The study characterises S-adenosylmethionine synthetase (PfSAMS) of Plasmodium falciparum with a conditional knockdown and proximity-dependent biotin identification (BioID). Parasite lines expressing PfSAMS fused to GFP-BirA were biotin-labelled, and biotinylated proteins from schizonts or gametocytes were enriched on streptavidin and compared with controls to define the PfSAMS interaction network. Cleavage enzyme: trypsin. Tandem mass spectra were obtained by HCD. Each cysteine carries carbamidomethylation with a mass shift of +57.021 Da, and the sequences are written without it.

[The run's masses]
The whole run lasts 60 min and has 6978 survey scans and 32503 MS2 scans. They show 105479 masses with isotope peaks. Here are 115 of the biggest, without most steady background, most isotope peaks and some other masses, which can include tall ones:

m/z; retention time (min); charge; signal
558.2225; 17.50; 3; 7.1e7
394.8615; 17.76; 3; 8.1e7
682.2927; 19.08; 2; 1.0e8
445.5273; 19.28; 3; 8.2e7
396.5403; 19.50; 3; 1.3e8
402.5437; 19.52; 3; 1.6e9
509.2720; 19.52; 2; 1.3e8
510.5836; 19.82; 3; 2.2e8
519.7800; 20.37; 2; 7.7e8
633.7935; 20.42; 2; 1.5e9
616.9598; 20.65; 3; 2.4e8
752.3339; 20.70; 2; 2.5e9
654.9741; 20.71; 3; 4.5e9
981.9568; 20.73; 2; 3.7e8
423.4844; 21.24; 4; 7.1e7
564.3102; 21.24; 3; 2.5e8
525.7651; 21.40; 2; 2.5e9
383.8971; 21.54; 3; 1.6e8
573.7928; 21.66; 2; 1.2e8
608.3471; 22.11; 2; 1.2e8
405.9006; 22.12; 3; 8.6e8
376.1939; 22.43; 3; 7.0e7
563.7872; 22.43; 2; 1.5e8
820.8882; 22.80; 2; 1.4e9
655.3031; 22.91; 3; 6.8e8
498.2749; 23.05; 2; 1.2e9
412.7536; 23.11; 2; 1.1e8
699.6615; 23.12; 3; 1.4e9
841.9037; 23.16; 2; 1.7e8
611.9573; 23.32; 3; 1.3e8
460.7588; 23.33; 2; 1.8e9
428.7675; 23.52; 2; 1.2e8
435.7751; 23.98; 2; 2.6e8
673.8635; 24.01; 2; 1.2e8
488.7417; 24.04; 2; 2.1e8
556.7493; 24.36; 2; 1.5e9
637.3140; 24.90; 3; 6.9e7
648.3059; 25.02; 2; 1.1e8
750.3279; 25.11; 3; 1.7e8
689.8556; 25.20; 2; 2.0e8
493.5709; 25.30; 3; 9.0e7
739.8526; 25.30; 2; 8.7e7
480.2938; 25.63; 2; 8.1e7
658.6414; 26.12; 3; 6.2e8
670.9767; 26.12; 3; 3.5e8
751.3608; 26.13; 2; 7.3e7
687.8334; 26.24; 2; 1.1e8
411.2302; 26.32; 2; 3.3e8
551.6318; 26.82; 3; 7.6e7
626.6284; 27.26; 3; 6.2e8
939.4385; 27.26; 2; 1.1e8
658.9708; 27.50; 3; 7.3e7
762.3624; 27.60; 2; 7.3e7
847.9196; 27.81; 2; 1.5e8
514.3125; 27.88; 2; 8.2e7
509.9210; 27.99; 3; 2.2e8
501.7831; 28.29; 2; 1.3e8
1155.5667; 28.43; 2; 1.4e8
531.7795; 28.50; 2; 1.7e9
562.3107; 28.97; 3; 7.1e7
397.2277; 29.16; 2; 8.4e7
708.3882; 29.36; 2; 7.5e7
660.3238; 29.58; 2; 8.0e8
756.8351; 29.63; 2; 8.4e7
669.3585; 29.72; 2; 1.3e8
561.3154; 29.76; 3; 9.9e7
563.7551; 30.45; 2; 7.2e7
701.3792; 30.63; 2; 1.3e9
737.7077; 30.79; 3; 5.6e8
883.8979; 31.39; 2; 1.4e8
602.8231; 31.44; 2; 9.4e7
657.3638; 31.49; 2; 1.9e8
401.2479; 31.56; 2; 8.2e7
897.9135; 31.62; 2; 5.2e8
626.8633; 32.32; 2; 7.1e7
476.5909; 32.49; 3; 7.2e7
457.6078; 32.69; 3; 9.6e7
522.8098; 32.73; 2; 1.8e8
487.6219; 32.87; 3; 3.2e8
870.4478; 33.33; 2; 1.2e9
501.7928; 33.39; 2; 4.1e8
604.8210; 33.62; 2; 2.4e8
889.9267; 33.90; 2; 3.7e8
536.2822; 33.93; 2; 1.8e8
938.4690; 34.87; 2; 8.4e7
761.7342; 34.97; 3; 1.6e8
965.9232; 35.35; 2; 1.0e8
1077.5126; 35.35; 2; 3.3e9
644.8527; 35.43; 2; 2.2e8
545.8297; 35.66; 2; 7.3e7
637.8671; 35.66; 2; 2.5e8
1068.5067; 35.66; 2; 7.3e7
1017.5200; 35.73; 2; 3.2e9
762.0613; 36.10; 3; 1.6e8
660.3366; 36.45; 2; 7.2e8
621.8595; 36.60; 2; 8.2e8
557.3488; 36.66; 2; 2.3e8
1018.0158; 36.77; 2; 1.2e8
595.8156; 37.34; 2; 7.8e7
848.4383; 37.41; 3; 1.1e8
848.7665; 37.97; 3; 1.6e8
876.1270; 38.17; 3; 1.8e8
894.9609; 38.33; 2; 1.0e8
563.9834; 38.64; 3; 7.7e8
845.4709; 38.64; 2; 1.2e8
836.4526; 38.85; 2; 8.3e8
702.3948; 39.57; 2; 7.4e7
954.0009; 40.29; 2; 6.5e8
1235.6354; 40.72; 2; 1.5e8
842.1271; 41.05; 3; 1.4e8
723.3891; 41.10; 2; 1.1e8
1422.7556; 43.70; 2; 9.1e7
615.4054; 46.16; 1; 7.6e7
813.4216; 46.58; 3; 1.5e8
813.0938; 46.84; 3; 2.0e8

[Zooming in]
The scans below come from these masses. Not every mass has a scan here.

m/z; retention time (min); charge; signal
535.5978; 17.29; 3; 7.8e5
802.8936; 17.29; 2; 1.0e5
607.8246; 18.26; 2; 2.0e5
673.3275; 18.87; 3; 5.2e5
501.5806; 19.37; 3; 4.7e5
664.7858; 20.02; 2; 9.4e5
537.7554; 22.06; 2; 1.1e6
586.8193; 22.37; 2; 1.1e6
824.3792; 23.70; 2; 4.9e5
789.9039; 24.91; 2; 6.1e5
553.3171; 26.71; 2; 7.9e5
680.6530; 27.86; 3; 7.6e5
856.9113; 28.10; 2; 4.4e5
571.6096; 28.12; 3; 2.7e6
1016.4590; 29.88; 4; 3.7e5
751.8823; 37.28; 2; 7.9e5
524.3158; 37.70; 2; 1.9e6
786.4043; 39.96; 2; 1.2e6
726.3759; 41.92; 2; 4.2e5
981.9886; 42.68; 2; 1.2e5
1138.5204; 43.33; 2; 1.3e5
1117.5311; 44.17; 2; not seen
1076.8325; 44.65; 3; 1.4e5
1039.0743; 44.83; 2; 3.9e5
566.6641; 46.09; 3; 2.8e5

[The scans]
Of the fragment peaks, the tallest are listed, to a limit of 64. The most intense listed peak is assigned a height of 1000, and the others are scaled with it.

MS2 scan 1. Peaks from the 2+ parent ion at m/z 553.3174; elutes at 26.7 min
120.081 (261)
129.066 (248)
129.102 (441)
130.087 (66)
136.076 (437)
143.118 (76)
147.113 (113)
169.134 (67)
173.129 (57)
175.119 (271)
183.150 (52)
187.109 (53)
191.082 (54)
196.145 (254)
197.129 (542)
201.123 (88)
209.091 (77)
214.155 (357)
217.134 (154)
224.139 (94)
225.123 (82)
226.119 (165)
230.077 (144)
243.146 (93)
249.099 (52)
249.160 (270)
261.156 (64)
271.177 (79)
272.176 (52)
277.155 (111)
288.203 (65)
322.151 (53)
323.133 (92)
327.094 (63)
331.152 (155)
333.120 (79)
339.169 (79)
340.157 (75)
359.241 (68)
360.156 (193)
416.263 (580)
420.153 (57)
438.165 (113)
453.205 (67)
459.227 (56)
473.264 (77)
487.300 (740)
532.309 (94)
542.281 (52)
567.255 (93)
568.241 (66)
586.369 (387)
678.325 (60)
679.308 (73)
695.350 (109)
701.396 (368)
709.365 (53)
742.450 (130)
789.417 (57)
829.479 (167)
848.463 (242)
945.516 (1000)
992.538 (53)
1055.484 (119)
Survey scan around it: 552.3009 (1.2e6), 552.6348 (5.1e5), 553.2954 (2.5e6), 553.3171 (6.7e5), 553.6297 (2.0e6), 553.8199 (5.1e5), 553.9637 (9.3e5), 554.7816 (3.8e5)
Peak identities:
  147.113 y1
  261.156 y2
  532.309 y5
  742.450 y7
  829.479 y8
  992.538 y9
  277.155 b2
  129.102 y1-H2O
  130.087 y1-NH3
  243.146 y2-H2O
  249.160 a2
  136.076 immonium Y
Ranked matches:
1) IYSPIGTINK (0.90)

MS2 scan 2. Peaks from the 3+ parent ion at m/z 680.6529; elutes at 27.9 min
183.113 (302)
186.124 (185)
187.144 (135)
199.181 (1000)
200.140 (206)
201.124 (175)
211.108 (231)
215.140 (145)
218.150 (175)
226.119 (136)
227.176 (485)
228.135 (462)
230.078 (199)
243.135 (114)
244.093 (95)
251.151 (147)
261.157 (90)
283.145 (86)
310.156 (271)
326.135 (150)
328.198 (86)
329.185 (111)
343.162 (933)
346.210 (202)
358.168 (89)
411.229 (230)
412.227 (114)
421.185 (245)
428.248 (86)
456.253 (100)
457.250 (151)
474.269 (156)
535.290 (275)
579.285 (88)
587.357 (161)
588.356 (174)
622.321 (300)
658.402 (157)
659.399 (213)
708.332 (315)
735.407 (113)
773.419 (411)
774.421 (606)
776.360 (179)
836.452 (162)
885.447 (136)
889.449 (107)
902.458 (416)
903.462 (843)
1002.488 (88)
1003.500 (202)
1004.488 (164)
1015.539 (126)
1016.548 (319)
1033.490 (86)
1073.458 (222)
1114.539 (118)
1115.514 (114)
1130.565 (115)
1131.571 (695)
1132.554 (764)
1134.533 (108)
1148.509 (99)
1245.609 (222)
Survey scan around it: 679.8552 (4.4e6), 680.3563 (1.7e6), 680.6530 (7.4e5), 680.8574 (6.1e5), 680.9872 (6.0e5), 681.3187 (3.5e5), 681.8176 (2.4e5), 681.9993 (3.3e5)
Peak identities:
  535.290 y4
  622.321 y5
  735.407 y6
  836.452 y7
  251.151 b2
  579.285 b5
  708.332 b6
  1073.458 b9
  211.108 y3-NH3++
Ranked matches:
1) HLNVDEYSDMTLSPQYK (0.90)
Probable second peptide in the scan: LNDLEDALQQAK/2 at m/z 679.35, with y2 218.150, b2 228.135, b3 343.162, y3 346.210, y4 474.269, y5 587.357, y7 773.419, y8 902.458, y9 1015.539, y10 1130.565

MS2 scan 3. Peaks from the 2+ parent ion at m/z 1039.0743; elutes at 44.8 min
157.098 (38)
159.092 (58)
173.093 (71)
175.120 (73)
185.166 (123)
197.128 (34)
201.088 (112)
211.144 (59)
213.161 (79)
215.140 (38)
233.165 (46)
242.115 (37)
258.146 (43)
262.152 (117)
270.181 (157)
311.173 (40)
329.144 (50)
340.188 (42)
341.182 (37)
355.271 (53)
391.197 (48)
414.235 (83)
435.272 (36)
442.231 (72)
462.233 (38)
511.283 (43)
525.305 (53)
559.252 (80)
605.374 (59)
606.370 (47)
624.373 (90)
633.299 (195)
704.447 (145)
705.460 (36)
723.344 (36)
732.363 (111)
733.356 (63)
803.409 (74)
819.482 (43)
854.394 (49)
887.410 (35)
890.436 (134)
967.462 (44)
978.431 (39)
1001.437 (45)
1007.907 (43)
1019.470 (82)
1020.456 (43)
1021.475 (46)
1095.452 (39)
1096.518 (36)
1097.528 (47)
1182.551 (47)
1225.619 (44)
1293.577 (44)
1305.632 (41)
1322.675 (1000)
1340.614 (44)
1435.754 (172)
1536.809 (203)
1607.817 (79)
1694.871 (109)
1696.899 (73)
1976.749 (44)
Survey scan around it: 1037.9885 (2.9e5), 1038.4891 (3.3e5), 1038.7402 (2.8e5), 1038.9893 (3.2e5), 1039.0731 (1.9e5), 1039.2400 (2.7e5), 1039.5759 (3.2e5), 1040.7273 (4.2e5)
Peak identities:
  175.120 y1
  435.272 y3
  605.374 y5
  704.447 y6
  819.482 y7
  1225.619 y10
  1322.675 y11
  1435.754 y12
  1536.809 y13
  1607.817 y14
  1694.871 y15
  213.161 b2
  270.181 b3
  1305.632 y11-NH3
  624.373 b7-H2O
  185.166 a2
  157.098 VG internal
  173.093 AT internal
  197.128 TL-H2O internal
  211.144 LP internal
  215.140 TL internal
  258.146 GLS internal
Ranked matches:
1) LVGLSATLPNYEDVGIFLR (0.99)

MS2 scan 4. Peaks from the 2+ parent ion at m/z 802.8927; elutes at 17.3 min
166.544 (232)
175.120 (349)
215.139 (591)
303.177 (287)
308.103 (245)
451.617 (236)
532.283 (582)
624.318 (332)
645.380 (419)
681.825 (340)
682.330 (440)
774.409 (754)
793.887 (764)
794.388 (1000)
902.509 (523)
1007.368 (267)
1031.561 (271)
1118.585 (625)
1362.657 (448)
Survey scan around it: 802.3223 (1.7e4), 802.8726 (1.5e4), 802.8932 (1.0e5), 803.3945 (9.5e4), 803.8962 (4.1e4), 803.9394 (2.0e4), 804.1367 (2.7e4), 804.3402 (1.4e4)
Peak identities:
  175.120 y1
  303.177 y2
  532.283 y4
  645.380 y5
  774.409 y6
  902.509 y7
  1031.561 y8
  1118.585 y9
  624.318 y10++
  1362.657 y11
  681.825 y11++
  215.139 a2
  793.887 precursor-H2O++
  794.388 precursor-NH3++
  682.330 y11++ iso1
Ranked matches:
1) EIDESEKEITQQR (0.99)

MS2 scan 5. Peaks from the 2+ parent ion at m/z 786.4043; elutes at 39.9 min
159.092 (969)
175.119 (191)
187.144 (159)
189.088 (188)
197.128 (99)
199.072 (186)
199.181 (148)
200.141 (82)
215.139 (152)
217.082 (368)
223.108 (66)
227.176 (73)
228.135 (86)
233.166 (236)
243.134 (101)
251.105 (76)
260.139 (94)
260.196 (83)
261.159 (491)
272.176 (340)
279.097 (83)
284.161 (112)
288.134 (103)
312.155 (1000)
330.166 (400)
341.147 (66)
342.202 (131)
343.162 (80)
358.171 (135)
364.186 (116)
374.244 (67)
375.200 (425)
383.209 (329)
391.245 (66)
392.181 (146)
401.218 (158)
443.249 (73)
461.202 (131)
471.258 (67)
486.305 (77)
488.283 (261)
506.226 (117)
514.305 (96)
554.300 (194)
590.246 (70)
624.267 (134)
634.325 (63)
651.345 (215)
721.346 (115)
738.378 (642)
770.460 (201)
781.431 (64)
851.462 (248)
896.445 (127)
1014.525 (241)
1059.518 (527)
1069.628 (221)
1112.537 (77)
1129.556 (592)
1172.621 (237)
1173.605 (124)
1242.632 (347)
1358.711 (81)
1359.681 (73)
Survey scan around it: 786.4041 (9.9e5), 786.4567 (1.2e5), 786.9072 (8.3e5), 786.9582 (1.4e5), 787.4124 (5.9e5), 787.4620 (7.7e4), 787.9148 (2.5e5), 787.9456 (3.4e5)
Peak identities:
  261.159 y2
  375.200 y3
  488.283 y4
  651.345 y5
  738.378 y6
  851.462 y7
  1014.525 y8
  1129.556 y9
  1242.632 y10
  217.082 b2
  330.166 b3
  443.249 b4
  721.346 b6
  358.171 y3-NH3
  471.258 y4-NH3
  634.325 y5-NH3
  1112.537 y9-NH3
  199.072 b2-H2O
  312.155 b3-H2O
  189.088 a2
  187.144 TI-CO internal
  197.128 TI-H2O internal
  199.181 II-CO internal
  200.141 LN-CO internal
  215.139 TI internal
  223.108 SY-CO internal
  227.176 II internal
  228.135 LN internal
  251.105 SY internal
  279.097 DY internal
  342.202 IID internal
  364.186 YIS internal
  392.181 IDY internal
Ranked matches:
1) DTIIDYISYLNNK (0.99)

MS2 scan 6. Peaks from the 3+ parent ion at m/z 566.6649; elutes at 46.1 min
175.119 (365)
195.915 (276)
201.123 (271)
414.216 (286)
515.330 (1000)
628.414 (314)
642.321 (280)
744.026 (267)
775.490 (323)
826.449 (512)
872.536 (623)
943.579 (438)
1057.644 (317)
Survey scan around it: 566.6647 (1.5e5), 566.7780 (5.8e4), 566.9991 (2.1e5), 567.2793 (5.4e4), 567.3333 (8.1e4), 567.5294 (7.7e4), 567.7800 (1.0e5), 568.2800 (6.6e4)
Peak identities:
  175.119 y1
  515.330 y4
  628.414 y5
  775.490 y6
  872.536 y7
  943.579 y8
  642.321 b5
  826.449 b7
  201.123 a2
  414.216 IYH internal
Ranked matches:
1) LDIYHIAPFLNIIR (0.99)

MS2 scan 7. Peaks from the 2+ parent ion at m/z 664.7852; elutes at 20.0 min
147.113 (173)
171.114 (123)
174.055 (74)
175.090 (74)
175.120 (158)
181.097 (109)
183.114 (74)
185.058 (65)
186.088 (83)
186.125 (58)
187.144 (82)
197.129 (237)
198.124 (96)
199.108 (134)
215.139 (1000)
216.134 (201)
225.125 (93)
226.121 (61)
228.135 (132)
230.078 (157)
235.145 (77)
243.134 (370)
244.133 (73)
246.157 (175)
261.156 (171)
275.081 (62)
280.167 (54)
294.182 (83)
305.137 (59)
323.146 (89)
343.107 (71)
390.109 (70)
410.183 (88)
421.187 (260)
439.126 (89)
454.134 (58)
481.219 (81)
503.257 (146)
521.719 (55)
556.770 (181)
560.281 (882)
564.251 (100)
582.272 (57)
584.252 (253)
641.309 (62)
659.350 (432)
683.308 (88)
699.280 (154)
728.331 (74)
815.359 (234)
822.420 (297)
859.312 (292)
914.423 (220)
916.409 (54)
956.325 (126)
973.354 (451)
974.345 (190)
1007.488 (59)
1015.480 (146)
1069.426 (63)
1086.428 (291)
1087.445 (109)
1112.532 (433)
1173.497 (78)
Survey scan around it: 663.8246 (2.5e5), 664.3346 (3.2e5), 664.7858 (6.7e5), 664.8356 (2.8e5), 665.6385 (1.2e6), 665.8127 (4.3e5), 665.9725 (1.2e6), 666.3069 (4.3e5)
Peak identities:
  147.113 y1
  261.156 y2
  421.187 y3
  584.252 y4
  699.280 y5
  859.312 y6
  973.354 y7
  1086.428 y8
  243.134 b2
  244.133 y2-NH3
  956.325 y7-NH3
  225.125 b2-H2O
  215.139 a2
  390.109 NCD internal
  439.126 CDY internal
Ranked matches:
1) EILNCDYCNK (0.99)

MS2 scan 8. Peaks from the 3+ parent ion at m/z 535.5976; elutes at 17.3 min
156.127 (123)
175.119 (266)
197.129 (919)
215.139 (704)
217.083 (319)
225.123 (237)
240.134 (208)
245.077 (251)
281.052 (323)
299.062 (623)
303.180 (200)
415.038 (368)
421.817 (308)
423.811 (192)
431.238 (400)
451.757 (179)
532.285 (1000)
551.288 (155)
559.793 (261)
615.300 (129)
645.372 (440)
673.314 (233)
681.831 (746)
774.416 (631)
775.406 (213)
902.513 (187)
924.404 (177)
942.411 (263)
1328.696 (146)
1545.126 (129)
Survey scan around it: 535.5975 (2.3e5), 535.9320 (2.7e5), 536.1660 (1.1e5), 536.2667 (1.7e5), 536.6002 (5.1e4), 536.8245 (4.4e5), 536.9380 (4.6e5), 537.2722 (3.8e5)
Same neutral mass as scan 4, at another charge and at about the same time. Shared peaks include scan 4's y1, y2, y4, y5, y6, y7 and y11++.
Peak identities:
  175.119 y1
  303.180 y2
  431.238 y3
  532.285 y4
  645.372 y5
  774.416 y6
  902.513 y7
  451.757 y7++
  559.793 y9++
  681.831 y11++
  551.288 y9-NH3++
  673.314 y11-NH3++
  225.123 b2-H2O
  942.411 b8-H2O
  215.139 a2
  217.083 ES internal
  245.077 DE internal
Ranked matches:
1) EIDESEKEITQQR (0.99)

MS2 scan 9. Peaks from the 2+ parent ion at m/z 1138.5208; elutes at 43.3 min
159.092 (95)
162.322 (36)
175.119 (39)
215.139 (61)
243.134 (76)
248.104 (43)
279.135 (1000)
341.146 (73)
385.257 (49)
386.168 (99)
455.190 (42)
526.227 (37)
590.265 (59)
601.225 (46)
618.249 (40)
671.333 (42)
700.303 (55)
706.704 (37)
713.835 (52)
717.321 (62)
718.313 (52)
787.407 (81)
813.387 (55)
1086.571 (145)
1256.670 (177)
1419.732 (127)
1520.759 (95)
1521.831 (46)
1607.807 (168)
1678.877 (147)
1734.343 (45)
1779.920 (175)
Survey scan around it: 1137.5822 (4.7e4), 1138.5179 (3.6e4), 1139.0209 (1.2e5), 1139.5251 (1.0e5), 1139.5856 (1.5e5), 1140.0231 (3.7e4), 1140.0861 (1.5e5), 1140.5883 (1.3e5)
Peak identities: nothing assigned
Ranked matches: not identified

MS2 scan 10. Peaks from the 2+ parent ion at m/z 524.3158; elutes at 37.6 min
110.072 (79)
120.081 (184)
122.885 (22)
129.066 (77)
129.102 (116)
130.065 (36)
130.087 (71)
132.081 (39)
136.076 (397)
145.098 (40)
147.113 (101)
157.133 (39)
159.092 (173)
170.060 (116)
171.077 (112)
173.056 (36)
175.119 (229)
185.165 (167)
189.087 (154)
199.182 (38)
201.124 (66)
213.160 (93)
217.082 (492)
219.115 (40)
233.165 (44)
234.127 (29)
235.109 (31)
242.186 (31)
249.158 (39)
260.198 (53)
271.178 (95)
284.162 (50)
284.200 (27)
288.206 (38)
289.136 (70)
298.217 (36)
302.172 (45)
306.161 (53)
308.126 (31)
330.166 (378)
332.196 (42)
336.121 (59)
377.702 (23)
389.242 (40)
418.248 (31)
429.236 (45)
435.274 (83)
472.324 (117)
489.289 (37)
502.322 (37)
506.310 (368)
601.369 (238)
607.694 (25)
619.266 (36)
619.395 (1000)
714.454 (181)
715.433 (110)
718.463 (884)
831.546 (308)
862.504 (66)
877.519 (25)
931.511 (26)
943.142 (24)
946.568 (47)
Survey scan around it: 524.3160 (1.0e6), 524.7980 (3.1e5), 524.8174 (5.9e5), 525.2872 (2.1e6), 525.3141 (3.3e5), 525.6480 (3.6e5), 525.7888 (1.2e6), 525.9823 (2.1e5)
Peak identities:
  175.119 y1
  288.206 y2
  435.274 y3
  506.310 y4
  619.395 y5
  718.463 y6
  831.546 y7
  946.568 y8
  217.082 b2
  330.166 b3
  429.236 b4
  271.178 y2-NH3
  418.248 y3-NH3
  489.289 y4-NH3
  189.087 a2
  302.172 a3
  185.165 IV-CO internal
  213.160 IV internal
  219.115 AF internal
  332.196 IAF internal
  120.081 immonium F
Ranked matches:
1) TDIVIAFIR (0.99)

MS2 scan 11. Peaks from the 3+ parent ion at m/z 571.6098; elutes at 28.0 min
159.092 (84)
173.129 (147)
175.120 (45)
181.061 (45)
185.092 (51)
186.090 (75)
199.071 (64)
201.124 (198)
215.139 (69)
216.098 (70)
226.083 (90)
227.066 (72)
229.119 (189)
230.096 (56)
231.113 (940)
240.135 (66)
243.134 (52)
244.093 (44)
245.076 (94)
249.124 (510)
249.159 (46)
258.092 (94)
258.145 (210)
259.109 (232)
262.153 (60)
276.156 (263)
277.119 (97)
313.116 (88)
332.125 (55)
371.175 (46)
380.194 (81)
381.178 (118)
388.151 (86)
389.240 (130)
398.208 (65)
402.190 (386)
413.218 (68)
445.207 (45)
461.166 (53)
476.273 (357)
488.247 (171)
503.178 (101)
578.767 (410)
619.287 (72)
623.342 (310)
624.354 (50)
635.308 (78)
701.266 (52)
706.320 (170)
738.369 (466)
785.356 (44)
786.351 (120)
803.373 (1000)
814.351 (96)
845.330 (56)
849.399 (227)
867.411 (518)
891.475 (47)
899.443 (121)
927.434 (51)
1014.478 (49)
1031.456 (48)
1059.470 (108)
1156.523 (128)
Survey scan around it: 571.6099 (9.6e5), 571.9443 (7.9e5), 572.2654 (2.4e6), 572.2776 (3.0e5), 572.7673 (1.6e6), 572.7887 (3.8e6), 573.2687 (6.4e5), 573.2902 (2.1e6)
Peak identities:
  276.156 y2
  413.218 y3
  786.351 y6
  899.443 y7
  1059.470 y8
  1156.523 y9
  578.767 y9++
  635.308 y10++
  244.093 b2
  258.145 y2-H2O
  226.083 b2-H2O
  227.066 b2-NH3
  313.116 b3-H2O
  216.098 a2
Ranked matches:
1) ENSILPCLCNVHEK (0.99)
Probable second peptide in the scan: EFEDFSLEK/2 at m/z 572.27, with b2 277.119, y3 389.240, y4 476.273, y5 623.342, y6 738.369, y7 867.411, y8 1014.478

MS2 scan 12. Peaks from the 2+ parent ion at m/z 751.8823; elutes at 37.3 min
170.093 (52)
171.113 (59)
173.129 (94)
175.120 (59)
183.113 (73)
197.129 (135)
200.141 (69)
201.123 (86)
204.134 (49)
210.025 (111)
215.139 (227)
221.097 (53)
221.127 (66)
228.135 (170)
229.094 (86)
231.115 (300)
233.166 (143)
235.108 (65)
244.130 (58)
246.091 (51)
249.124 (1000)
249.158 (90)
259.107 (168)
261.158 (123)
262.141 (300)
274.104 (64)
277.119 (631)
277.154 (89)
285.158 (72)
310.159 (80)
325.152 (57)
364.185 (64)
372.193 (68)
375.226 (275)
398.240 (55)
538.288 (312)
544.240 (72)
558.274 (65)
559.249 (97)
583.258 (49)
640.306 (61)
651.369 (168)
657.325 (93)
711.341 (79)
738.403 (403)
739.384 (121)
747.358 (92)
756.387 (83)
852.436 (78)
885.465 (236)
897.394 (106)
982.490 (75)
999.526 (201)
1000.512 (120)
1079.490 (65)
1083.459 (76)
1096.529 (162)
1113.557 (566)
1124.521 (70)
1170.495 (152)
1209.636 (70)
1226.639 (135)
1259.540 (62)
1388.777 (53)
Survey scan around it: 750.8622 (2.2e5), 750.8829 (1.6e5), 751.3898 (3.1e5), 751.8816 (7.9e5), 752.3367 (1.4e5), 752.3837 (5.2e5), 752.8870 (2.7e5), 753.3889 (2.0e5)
Peak identities:
  262.141 y2
  375.226 y3
  538.288 y4
  651.369 y5
  738.403 y6
  885.465 y7
  999.526 y8
  1113.557 y9
  1226.639 y10
  277.119 b2
  244.130 y2-H2O
  982.490 y8-NH3
  1096.529 y9-NH3
  1209.636 y10-NH3
  259.107 b2-H2O
  372.193 b3-H2O
  747.358 b6-H2O
  249.124 a2
  173.129 SL-CO internal
  183.113 SL-H2O internal
  200.141 IN-CO internal
  201.123 SL internal
  228.135 IN internal
  229.094 NN internal
  233.166 FI-CO internal
  235.108 FS internal
  249.158 LY-CO internal
  261.158 FI internal
  277.154 LY internal
  364.185 SLY internal
Ranked matches:
1) EFINNFSLYLDK (0.99)

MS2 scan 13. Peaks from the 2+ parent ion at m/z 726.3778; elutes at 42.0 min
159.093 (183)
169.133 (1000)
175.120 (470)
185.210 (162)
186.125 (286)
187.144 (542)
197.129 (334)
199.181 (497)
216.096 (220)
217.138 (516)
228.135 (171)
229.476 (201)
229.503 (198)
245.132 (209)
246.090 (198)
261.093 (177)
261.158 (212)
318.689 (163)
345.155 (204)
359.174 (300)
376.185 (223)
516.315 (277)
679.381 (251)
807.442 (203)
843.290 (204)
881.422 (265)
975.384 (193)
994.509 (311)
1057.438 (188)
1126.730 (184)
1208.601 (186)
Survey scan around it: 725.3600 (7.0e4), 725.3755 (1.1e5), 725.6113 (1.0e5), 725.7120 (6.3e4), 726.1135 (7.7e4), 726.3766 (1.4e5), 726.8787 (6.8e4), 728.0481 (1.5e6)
Peak identities:
  261.158 y2
  376.185 y3
  881.422 y7
  994.509 y8
  245.132 b2
  359.174 b3
  217.138 a2
Ranked matches:
1) LMNVLNFMIDNK (0.99)

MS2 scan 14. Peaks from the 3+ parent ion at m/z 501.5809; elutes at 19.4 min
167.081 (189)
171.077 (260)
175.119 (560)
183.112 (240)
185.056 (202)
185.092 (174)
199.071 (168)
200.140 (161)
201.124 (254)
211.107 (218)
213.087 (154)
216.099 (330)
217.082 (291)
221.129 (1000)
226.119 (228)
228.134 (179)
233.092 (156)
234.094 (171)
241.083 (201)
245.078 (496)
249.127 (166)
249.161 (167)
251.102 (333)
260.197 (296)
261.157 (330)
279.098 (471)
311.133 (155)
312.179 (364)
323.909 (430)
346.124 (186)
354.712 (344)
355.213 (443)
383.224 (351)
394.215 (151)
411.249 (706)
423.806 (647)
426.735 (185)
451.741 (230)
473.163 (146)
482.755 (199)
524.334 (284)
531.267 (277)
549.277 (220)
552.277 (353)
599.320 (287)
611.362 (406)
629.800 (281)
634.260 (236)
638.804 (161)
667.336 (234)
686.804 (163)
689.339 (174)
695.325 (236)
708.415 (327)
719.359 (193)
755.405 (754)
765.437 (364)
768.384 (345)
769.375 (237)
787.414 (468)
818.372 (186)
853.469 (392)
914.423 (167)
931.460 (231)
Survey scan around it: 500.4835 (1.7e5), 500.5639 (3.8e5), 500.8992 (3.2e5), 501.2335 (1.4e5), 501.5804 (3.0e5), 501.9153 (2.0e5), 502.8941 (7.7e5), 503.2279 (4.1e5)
Peak identities:
  261.157 y2
  552.277 y4
  689.339 y5
  818.372 y6
  931.460 y7
  695.325 y11++
  228.134 b2
  914.423 y7-NH3
  629.800 y10-NH3++
  686.804 y11-NH3++
  211.107 b2-NH3
  667.336 b6-H2O
  200.140 a2
Ranked matches:
1) INTNELEHYQNK (0.99)

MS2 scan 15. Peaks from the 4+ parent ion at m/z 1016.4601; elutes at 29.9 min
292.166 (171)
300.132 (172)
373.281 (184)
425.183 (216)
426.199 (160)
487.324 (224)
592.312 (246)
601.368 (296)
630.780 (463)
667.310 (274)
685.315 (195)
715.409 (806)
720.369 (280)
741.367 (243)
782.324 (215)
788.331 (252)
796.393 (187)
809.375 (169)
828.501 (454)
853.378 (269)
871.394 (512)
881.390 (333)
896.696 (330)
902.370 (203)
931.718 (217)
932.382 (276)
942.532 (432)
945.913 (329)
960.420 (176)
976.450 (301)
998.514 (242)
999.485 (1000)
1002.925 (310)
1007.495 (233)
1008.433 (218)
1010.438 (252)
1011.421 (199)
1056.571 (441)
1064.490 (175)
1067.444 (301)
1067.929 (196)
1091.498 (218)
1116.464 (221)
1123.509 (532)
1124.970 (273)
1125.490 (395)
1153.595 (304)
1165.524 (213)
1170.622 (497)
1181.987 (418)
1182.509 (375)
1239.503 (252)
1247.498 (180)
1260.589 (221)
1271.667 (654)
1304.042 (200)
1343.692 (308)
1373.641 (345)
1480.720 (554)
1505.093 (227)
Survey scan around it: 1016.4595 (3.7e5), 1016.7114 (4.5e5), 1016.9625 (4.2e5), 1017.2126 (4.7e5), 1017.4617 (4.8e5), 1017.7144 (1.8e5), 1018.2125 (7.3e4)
Peak identities:
  373.281 y3
  487.324 y4
  601.368 y5
  715.409 y6
  828.501 y7
  942.532 y8
  1056.571 y9
  1170.622 y10
  1271.667 y11
  292.166 b2
  1123.509 b9
  630.780 b10++
  1373.641 b11
  881.390 b15++
  945.913 b16++
  1002.925 b17++
  1067.444 b18++
  1304.042 b22++
  1153.595 y10-NH3
  720.369 y13-NH3++
  300.132 NNA internal
Ranked matches:
1) YKDEEMDVLHISEGDENENNMNNATNNNINNNIIK (0.99)

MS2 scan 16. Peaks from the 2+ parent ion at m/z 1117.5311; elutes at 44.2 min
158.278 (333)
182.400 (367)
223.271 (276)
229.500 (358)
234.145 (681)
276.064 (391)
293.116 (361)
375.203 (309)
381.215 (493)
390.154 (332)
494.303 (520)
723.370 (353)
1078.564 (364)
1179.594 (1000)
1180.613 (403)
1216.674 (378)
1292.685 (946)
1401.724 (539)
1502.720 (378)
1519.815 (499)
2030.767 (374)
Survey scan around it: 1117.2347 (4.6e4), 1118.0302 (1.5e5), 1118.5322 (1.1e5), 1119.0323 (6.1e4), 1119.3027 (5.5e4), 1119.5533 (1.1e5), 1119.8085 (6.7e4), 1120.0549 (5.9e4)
Peak identities:
  234.145 y2
  381.215 y3
  494.303 y4
  723.370 y6
  1078.564 y9
  1179.594 y10
  1292.685 y11
  1519.815 y13
  293.116 b2
  276.064 CD internal
  375.203 FNL internal
Ranked matches:
1) YECDFNLLTNQLNDIFSK (0.99)

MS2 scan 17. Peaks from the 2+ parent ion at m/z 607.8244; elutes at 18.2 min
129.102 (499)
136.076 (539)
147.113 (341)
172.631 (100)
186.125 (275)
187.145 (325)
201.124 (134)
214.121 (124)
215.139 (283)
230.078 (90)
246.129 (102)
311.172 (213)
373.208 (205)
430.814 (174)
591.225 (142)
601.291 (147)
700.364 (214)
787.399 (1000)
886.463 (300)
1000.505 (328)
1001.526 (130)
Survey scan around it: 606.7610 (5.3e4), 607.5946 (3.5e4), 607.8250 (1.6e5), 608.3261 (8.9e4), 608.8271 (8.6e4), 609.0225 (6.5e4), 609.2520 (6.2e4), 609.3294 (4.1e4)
Peak identities:
  147.113 y1
  373.208 y3
  601.291 y5
  700.364 y6
  787.399 y7
  886.463 y8
  1000.505 y9
  215.139 b2
  129.102 y1-H2O
  311.172 b3-H2O
  187.145 a2
  186.125 NV-CO internal
  214.121 NV internal
Ranked matches:
1) LTNVSVNNPEK (0.99)

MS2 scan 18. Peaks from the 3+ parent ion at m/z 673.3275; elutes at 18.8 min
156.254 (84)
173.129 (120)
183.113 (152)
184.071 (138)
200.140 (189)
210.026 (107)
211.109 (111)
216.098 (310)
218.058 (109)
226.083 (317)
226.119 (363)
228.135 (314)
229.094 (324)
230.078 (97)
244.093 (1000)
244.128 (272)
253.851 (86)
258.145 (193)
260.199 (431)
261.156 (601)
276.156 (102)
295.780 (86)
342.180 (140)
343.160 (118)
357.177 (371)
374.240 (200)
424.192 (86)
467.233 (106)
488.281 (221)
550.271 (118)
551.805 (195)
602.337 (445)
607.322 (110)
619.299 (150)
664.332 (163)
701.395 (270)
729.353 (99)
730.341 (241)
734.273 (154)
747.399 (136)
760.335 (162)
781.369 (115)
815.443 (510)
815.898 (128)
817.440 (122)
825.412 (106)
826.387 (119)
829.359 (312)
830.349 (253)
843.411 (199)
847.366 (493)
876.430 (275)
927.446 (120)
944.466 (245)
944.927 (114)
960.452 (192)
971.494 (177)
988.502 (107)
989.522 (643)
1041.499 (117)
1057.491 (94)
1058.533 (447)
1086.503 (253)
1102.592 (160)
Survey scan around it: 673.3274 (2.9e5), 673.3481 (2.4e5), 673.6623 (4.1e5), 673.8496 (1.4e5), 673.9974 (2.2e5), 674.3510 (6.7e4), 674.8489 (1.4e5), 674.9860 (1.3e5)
Peak identities:
  261.156 y2
  374.240 y3
  488.281 y4
  602.337 y5
  701.395 y6
  815.443 y7
  944.466 y8
  1058.533 y9
  228.135 b2
  343.160 b3
  760.335 b6
  847.366 b7
  424.192 b7++
  960.452 b8
  244.128 y2-NH3
  927.446 y8-NH3
  1041.499 y9-NH3
  211.109 b2-NH3
  829.359 b7-H2O
  830.349 b7-NH3
  200.140 a2
  342.180 NNI internal
Ranked matches:
1) INDKCESINENVNNINK (0.99)
Probable second peptide in the scan: NEIIEKEDDIK/2 at m/z 673.35, with b2 244.093, y2 260.199, b3 357.177, y5 619.299, y7 876.430, y8 989.522, b9 1086.503

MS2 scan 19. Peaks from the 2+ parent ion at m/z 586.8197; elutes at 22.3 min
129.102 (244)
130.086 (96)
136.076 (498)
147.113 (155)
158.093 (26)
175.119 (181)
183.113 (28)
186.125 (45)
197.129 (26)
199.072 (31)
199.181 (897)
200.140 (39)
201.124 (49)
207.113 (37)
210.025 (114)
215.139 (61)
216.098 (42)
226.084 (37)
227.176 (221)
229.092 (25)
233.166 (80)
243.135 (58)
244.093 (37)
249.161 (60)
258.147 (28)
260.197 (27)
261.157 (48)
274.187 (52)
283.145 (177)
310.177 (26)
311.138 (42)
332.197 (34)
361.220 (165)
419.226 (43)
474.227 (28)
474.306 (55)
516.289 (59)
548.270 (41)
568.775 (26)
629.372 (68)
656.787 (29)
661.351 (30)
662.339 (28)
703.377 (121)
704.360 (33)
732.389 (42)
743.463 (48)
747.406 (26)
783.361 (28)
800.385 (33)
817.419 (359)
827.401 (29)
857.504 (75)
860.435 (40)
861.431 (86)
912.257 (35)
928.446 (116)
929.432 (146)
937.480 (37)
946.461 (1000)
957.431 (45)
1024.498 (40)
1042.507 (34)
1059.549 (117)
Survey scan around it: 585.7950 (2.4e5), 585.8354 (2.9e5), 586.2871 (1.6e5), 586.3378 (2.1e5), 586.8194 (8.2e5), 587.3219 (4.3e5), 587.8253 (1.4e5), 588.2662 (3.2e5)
Peak identities:
  175.119 y1
  274.187 y2
  361.220 y3
  474.306 y4
  703.377 y6
  817.419 y7
  946.461 y8
  1059.549 y9
  227.176 b2
  158.093 y1-NH3
  800.385 y7-NH3
  928.446 y8-H2O
  929.432 y8-NH3
  1042.507 y9-NH3
  199.181 a2
  183.113 IS-H2O internal
  201.124 IS internal
  215.139 IE-CO internal
  216.098 EN-CO internal
  226.084 EN-H2O internal
  243.135 IE internal
  244.093 EN internal
Ranked matches:
1) LIENDNISVR (0.99)
Probable second peptide in the scan: FYEALESANK/2 at m/z 586.29, with y1 147.113, y2 261.157, b2 311.138, y4 419.226, y5 548.270, y6 661.351, y7 732.389, y8 861.431, y9 1024.498

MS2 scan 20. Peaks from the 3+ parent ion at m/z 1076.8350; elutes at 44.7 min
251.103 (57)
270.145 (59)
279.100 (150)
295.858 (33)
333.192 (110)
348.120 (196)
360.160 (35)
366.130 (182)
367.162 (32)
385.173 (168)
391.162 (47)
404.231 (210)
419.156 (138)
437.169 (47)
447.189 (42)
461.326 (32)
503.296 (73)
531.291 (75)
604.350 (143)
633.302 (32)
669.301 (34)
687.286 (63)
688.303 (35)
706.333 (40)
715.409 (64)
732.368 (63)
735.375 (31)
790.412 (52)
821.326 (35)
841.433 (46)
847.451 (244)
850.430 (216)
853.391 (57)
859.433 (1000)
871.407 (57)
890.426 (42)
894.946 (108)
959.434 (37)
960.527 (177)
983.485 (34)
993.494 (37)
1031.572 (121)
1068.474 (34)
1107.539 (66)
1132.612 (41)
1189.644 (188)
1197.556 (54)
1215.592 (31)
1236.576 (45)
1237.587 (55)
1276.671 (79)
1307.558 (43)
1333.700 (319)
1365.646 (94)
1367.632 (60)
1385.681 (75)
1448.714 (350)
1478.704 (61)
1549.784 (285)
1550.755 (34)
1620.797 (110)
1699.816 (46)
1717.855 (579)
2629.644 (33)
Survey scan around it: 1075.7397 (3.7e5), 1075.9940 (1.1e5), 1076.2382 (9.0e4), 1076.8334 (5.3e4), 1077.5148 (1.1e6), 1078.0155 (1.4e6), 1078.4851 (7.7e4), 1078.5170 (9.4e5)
Peak identities:
  531.291 y4
  715.409 y6
  993.494 y8
  1107.539 y9
  1236.576 y10
  1365.646 y11
  1478.704 y12
  279.100 b2
  251.103 a2
  1237.587 y10 iso1
Ranked matches:
1) DYFGGSVEIPDFSTFSLEENDYAINIER via the M+1 peak (0.90)

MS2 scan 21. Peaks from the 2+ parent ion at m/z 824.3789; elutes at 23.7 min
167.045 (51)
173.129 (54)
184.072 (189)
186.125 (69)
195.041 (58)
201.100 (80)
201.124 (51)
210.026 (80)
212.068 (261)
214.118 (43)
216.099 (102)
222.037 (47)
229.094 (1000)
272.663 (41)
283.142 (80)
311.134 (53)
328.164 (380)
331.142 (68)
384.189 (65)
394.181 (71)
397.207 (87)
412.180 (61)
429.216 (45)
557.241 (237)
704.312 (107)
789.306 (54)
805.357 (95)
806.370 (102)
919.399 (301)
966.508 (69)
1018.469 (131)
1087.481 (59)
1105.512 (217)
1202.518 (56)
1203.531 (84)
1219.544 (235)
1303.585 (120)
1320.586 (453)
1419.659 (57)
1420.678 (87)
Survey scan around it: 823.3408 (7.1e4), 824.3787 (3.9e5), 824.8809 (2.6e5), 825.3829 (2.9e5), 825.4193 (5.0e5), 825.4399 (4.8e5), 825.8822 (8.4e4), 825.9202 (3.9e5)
Peak identities:
  397.207 y3
  557.241 y4
  704.312 y5
  805.357 y6
  919.399 y7
  1018.469 y8
  1219.544 y10
  1320.586 y11
  1419.659 y12
  229.094 b2
  328.164 b3
  1087.481 y9-H2O
  1202.518 y10-NH3
  212.068 b2-NH3
  311.134 b3-NH3
  412.180 b4-NH3
  201.100 a2
  173.129 VT-CO internal
  186.125 NV-CO internal
  201.124 VT internal
  214.118 NV internal
  216.099 TN internal
Ranked matches:
1) NNVTNSVNTFCSYK (0.99)

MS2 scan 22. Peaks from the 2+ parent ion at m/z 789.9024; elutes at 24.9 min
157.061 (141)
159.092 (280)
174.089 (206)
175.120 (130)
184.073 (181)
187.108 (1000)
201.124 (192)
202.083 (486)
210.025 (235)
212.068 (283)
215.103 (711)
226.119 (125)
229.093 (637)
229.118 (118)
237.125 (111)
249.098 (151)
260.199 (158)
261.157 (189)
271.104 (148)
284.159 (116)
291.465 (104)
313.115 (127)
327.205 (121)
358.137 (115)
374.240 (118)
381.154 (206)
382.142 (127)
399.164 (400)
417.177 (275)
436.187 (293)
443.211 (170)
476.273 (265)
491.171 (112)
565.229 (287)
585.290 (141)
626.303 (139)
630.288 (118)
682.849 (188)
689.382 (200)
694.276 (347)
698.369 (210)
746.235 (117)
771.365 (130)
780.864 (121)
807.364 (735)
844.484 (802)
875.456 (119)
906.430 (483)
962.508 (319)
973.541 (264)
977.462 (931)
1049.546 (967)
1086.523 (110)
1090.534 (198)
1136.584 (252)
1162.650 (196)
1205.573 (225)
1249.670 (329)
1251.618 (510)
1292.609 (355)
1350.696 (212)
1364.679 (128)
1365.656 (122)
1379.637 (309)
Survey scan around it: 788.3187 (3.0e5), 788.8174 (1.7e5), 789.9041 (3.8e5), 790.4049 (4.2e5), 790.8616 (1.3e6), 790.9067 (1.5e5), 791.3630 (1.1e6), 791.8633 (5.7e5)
Peak identities:
  476.273 y4
  689.382 y6
  962.508 y9
  1049.546 y10
  1162.650 y11
  1249.670 y12
  1350.696 y13
  229.093 b2
  417.177 b4
  212.068 b2-NH3
  313.115 b3-NH3
  399.164 b4-H2O
  1086.523 b11-NH3
Ranked matches:
1) NNTSISSSVNVTLDK (0.95)
Probable second peptide in the scan: NSSSDIAVLEECEK/2 at m/z 790.86, with b2 202.083, y3 436.187, b5 491.171, y4 565.229, y5 694.276, y7 906.430, y8 977.462, y10 1205.573, y11 1292.609, y12 1379.637

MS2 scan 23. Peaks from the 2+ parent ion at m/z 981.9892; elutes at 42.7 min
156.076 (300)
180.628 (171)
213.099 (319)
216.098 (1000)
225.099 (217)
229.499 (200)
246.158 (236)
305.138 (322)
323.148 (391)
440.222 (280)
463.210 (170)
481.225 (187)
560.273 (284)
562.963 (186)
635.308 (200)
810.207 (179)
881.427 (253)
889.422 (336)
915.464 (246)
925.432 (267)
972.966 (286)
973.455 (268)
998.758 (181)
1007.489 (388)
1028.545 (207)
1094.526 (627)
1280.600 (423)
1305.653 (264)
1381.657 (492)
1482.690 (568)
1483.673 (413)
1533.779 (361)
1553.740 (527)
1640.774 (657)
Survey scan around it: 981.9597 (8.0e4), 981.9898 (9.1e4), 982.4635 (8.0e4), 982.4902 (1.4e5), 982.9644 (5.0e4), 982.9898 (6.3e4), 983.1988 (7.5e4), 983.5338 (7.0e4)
Peak identities:
  156.076 y1
  213.099 y2
  440.222 y4
  915.464 y8
  1028.545 y9
  1305.653 y11
  1533.779 y13
  216.098 b2
  972.966 precursor-H2O++
  973.455 precursor-NH3++
Ranked matches:
1) TNVDDINYLNTFLNIGH (0.99)

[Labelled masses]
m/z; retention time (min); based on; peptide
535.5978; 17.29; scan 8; EIDESEKEITQQR
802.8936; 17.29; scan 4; EIDESEKEITQQR
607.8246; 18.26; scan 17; LTNVSVNNPEK
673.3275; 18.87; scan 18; INDKCESINENVNNINK
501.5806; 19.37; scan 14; INTNELEHYQNK
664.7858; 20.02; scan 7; EILNCDYCNK
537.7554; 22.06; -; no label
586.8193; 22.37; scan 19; LIENDNISVR
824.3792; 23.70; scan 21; NNVTNSVNTFCSYK
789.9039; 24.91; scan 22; NNTSISSSVNVTLDK
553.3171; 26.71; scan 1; IYSPIGTINK
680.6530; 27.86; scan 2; HLNVDEYSDMTLSPQYK
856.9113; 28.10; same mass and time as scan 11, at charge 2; ENSILPCLCNVHEK
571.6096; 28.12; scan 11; ENSILPCLCNVHEK
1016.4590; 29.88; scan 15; YKDEEMDVLHISEGDENENNMNNATNNNINNNIIK
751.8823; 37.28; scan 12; EFINNFSLYLDK
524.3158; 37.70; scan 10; TDIVIAFIR
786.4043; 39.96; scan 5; DTIIDYISYLNNK
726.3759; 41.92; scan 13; LMNVLNFMIDNK
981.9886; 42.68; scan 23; TNVDDINYLNTFLNIGH
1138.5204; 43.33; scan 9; no label
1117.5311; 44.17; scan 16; YECDFNLLTNQLNDIFSK
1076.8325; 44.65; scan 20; DYFGGSVEIPDFSTFSLEENDYAINIER via the M+1 peak
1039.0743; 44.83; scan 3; LVGLSATLPNYEDVGIFLR
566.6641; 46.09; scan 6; LDIYHIAPFLNIIR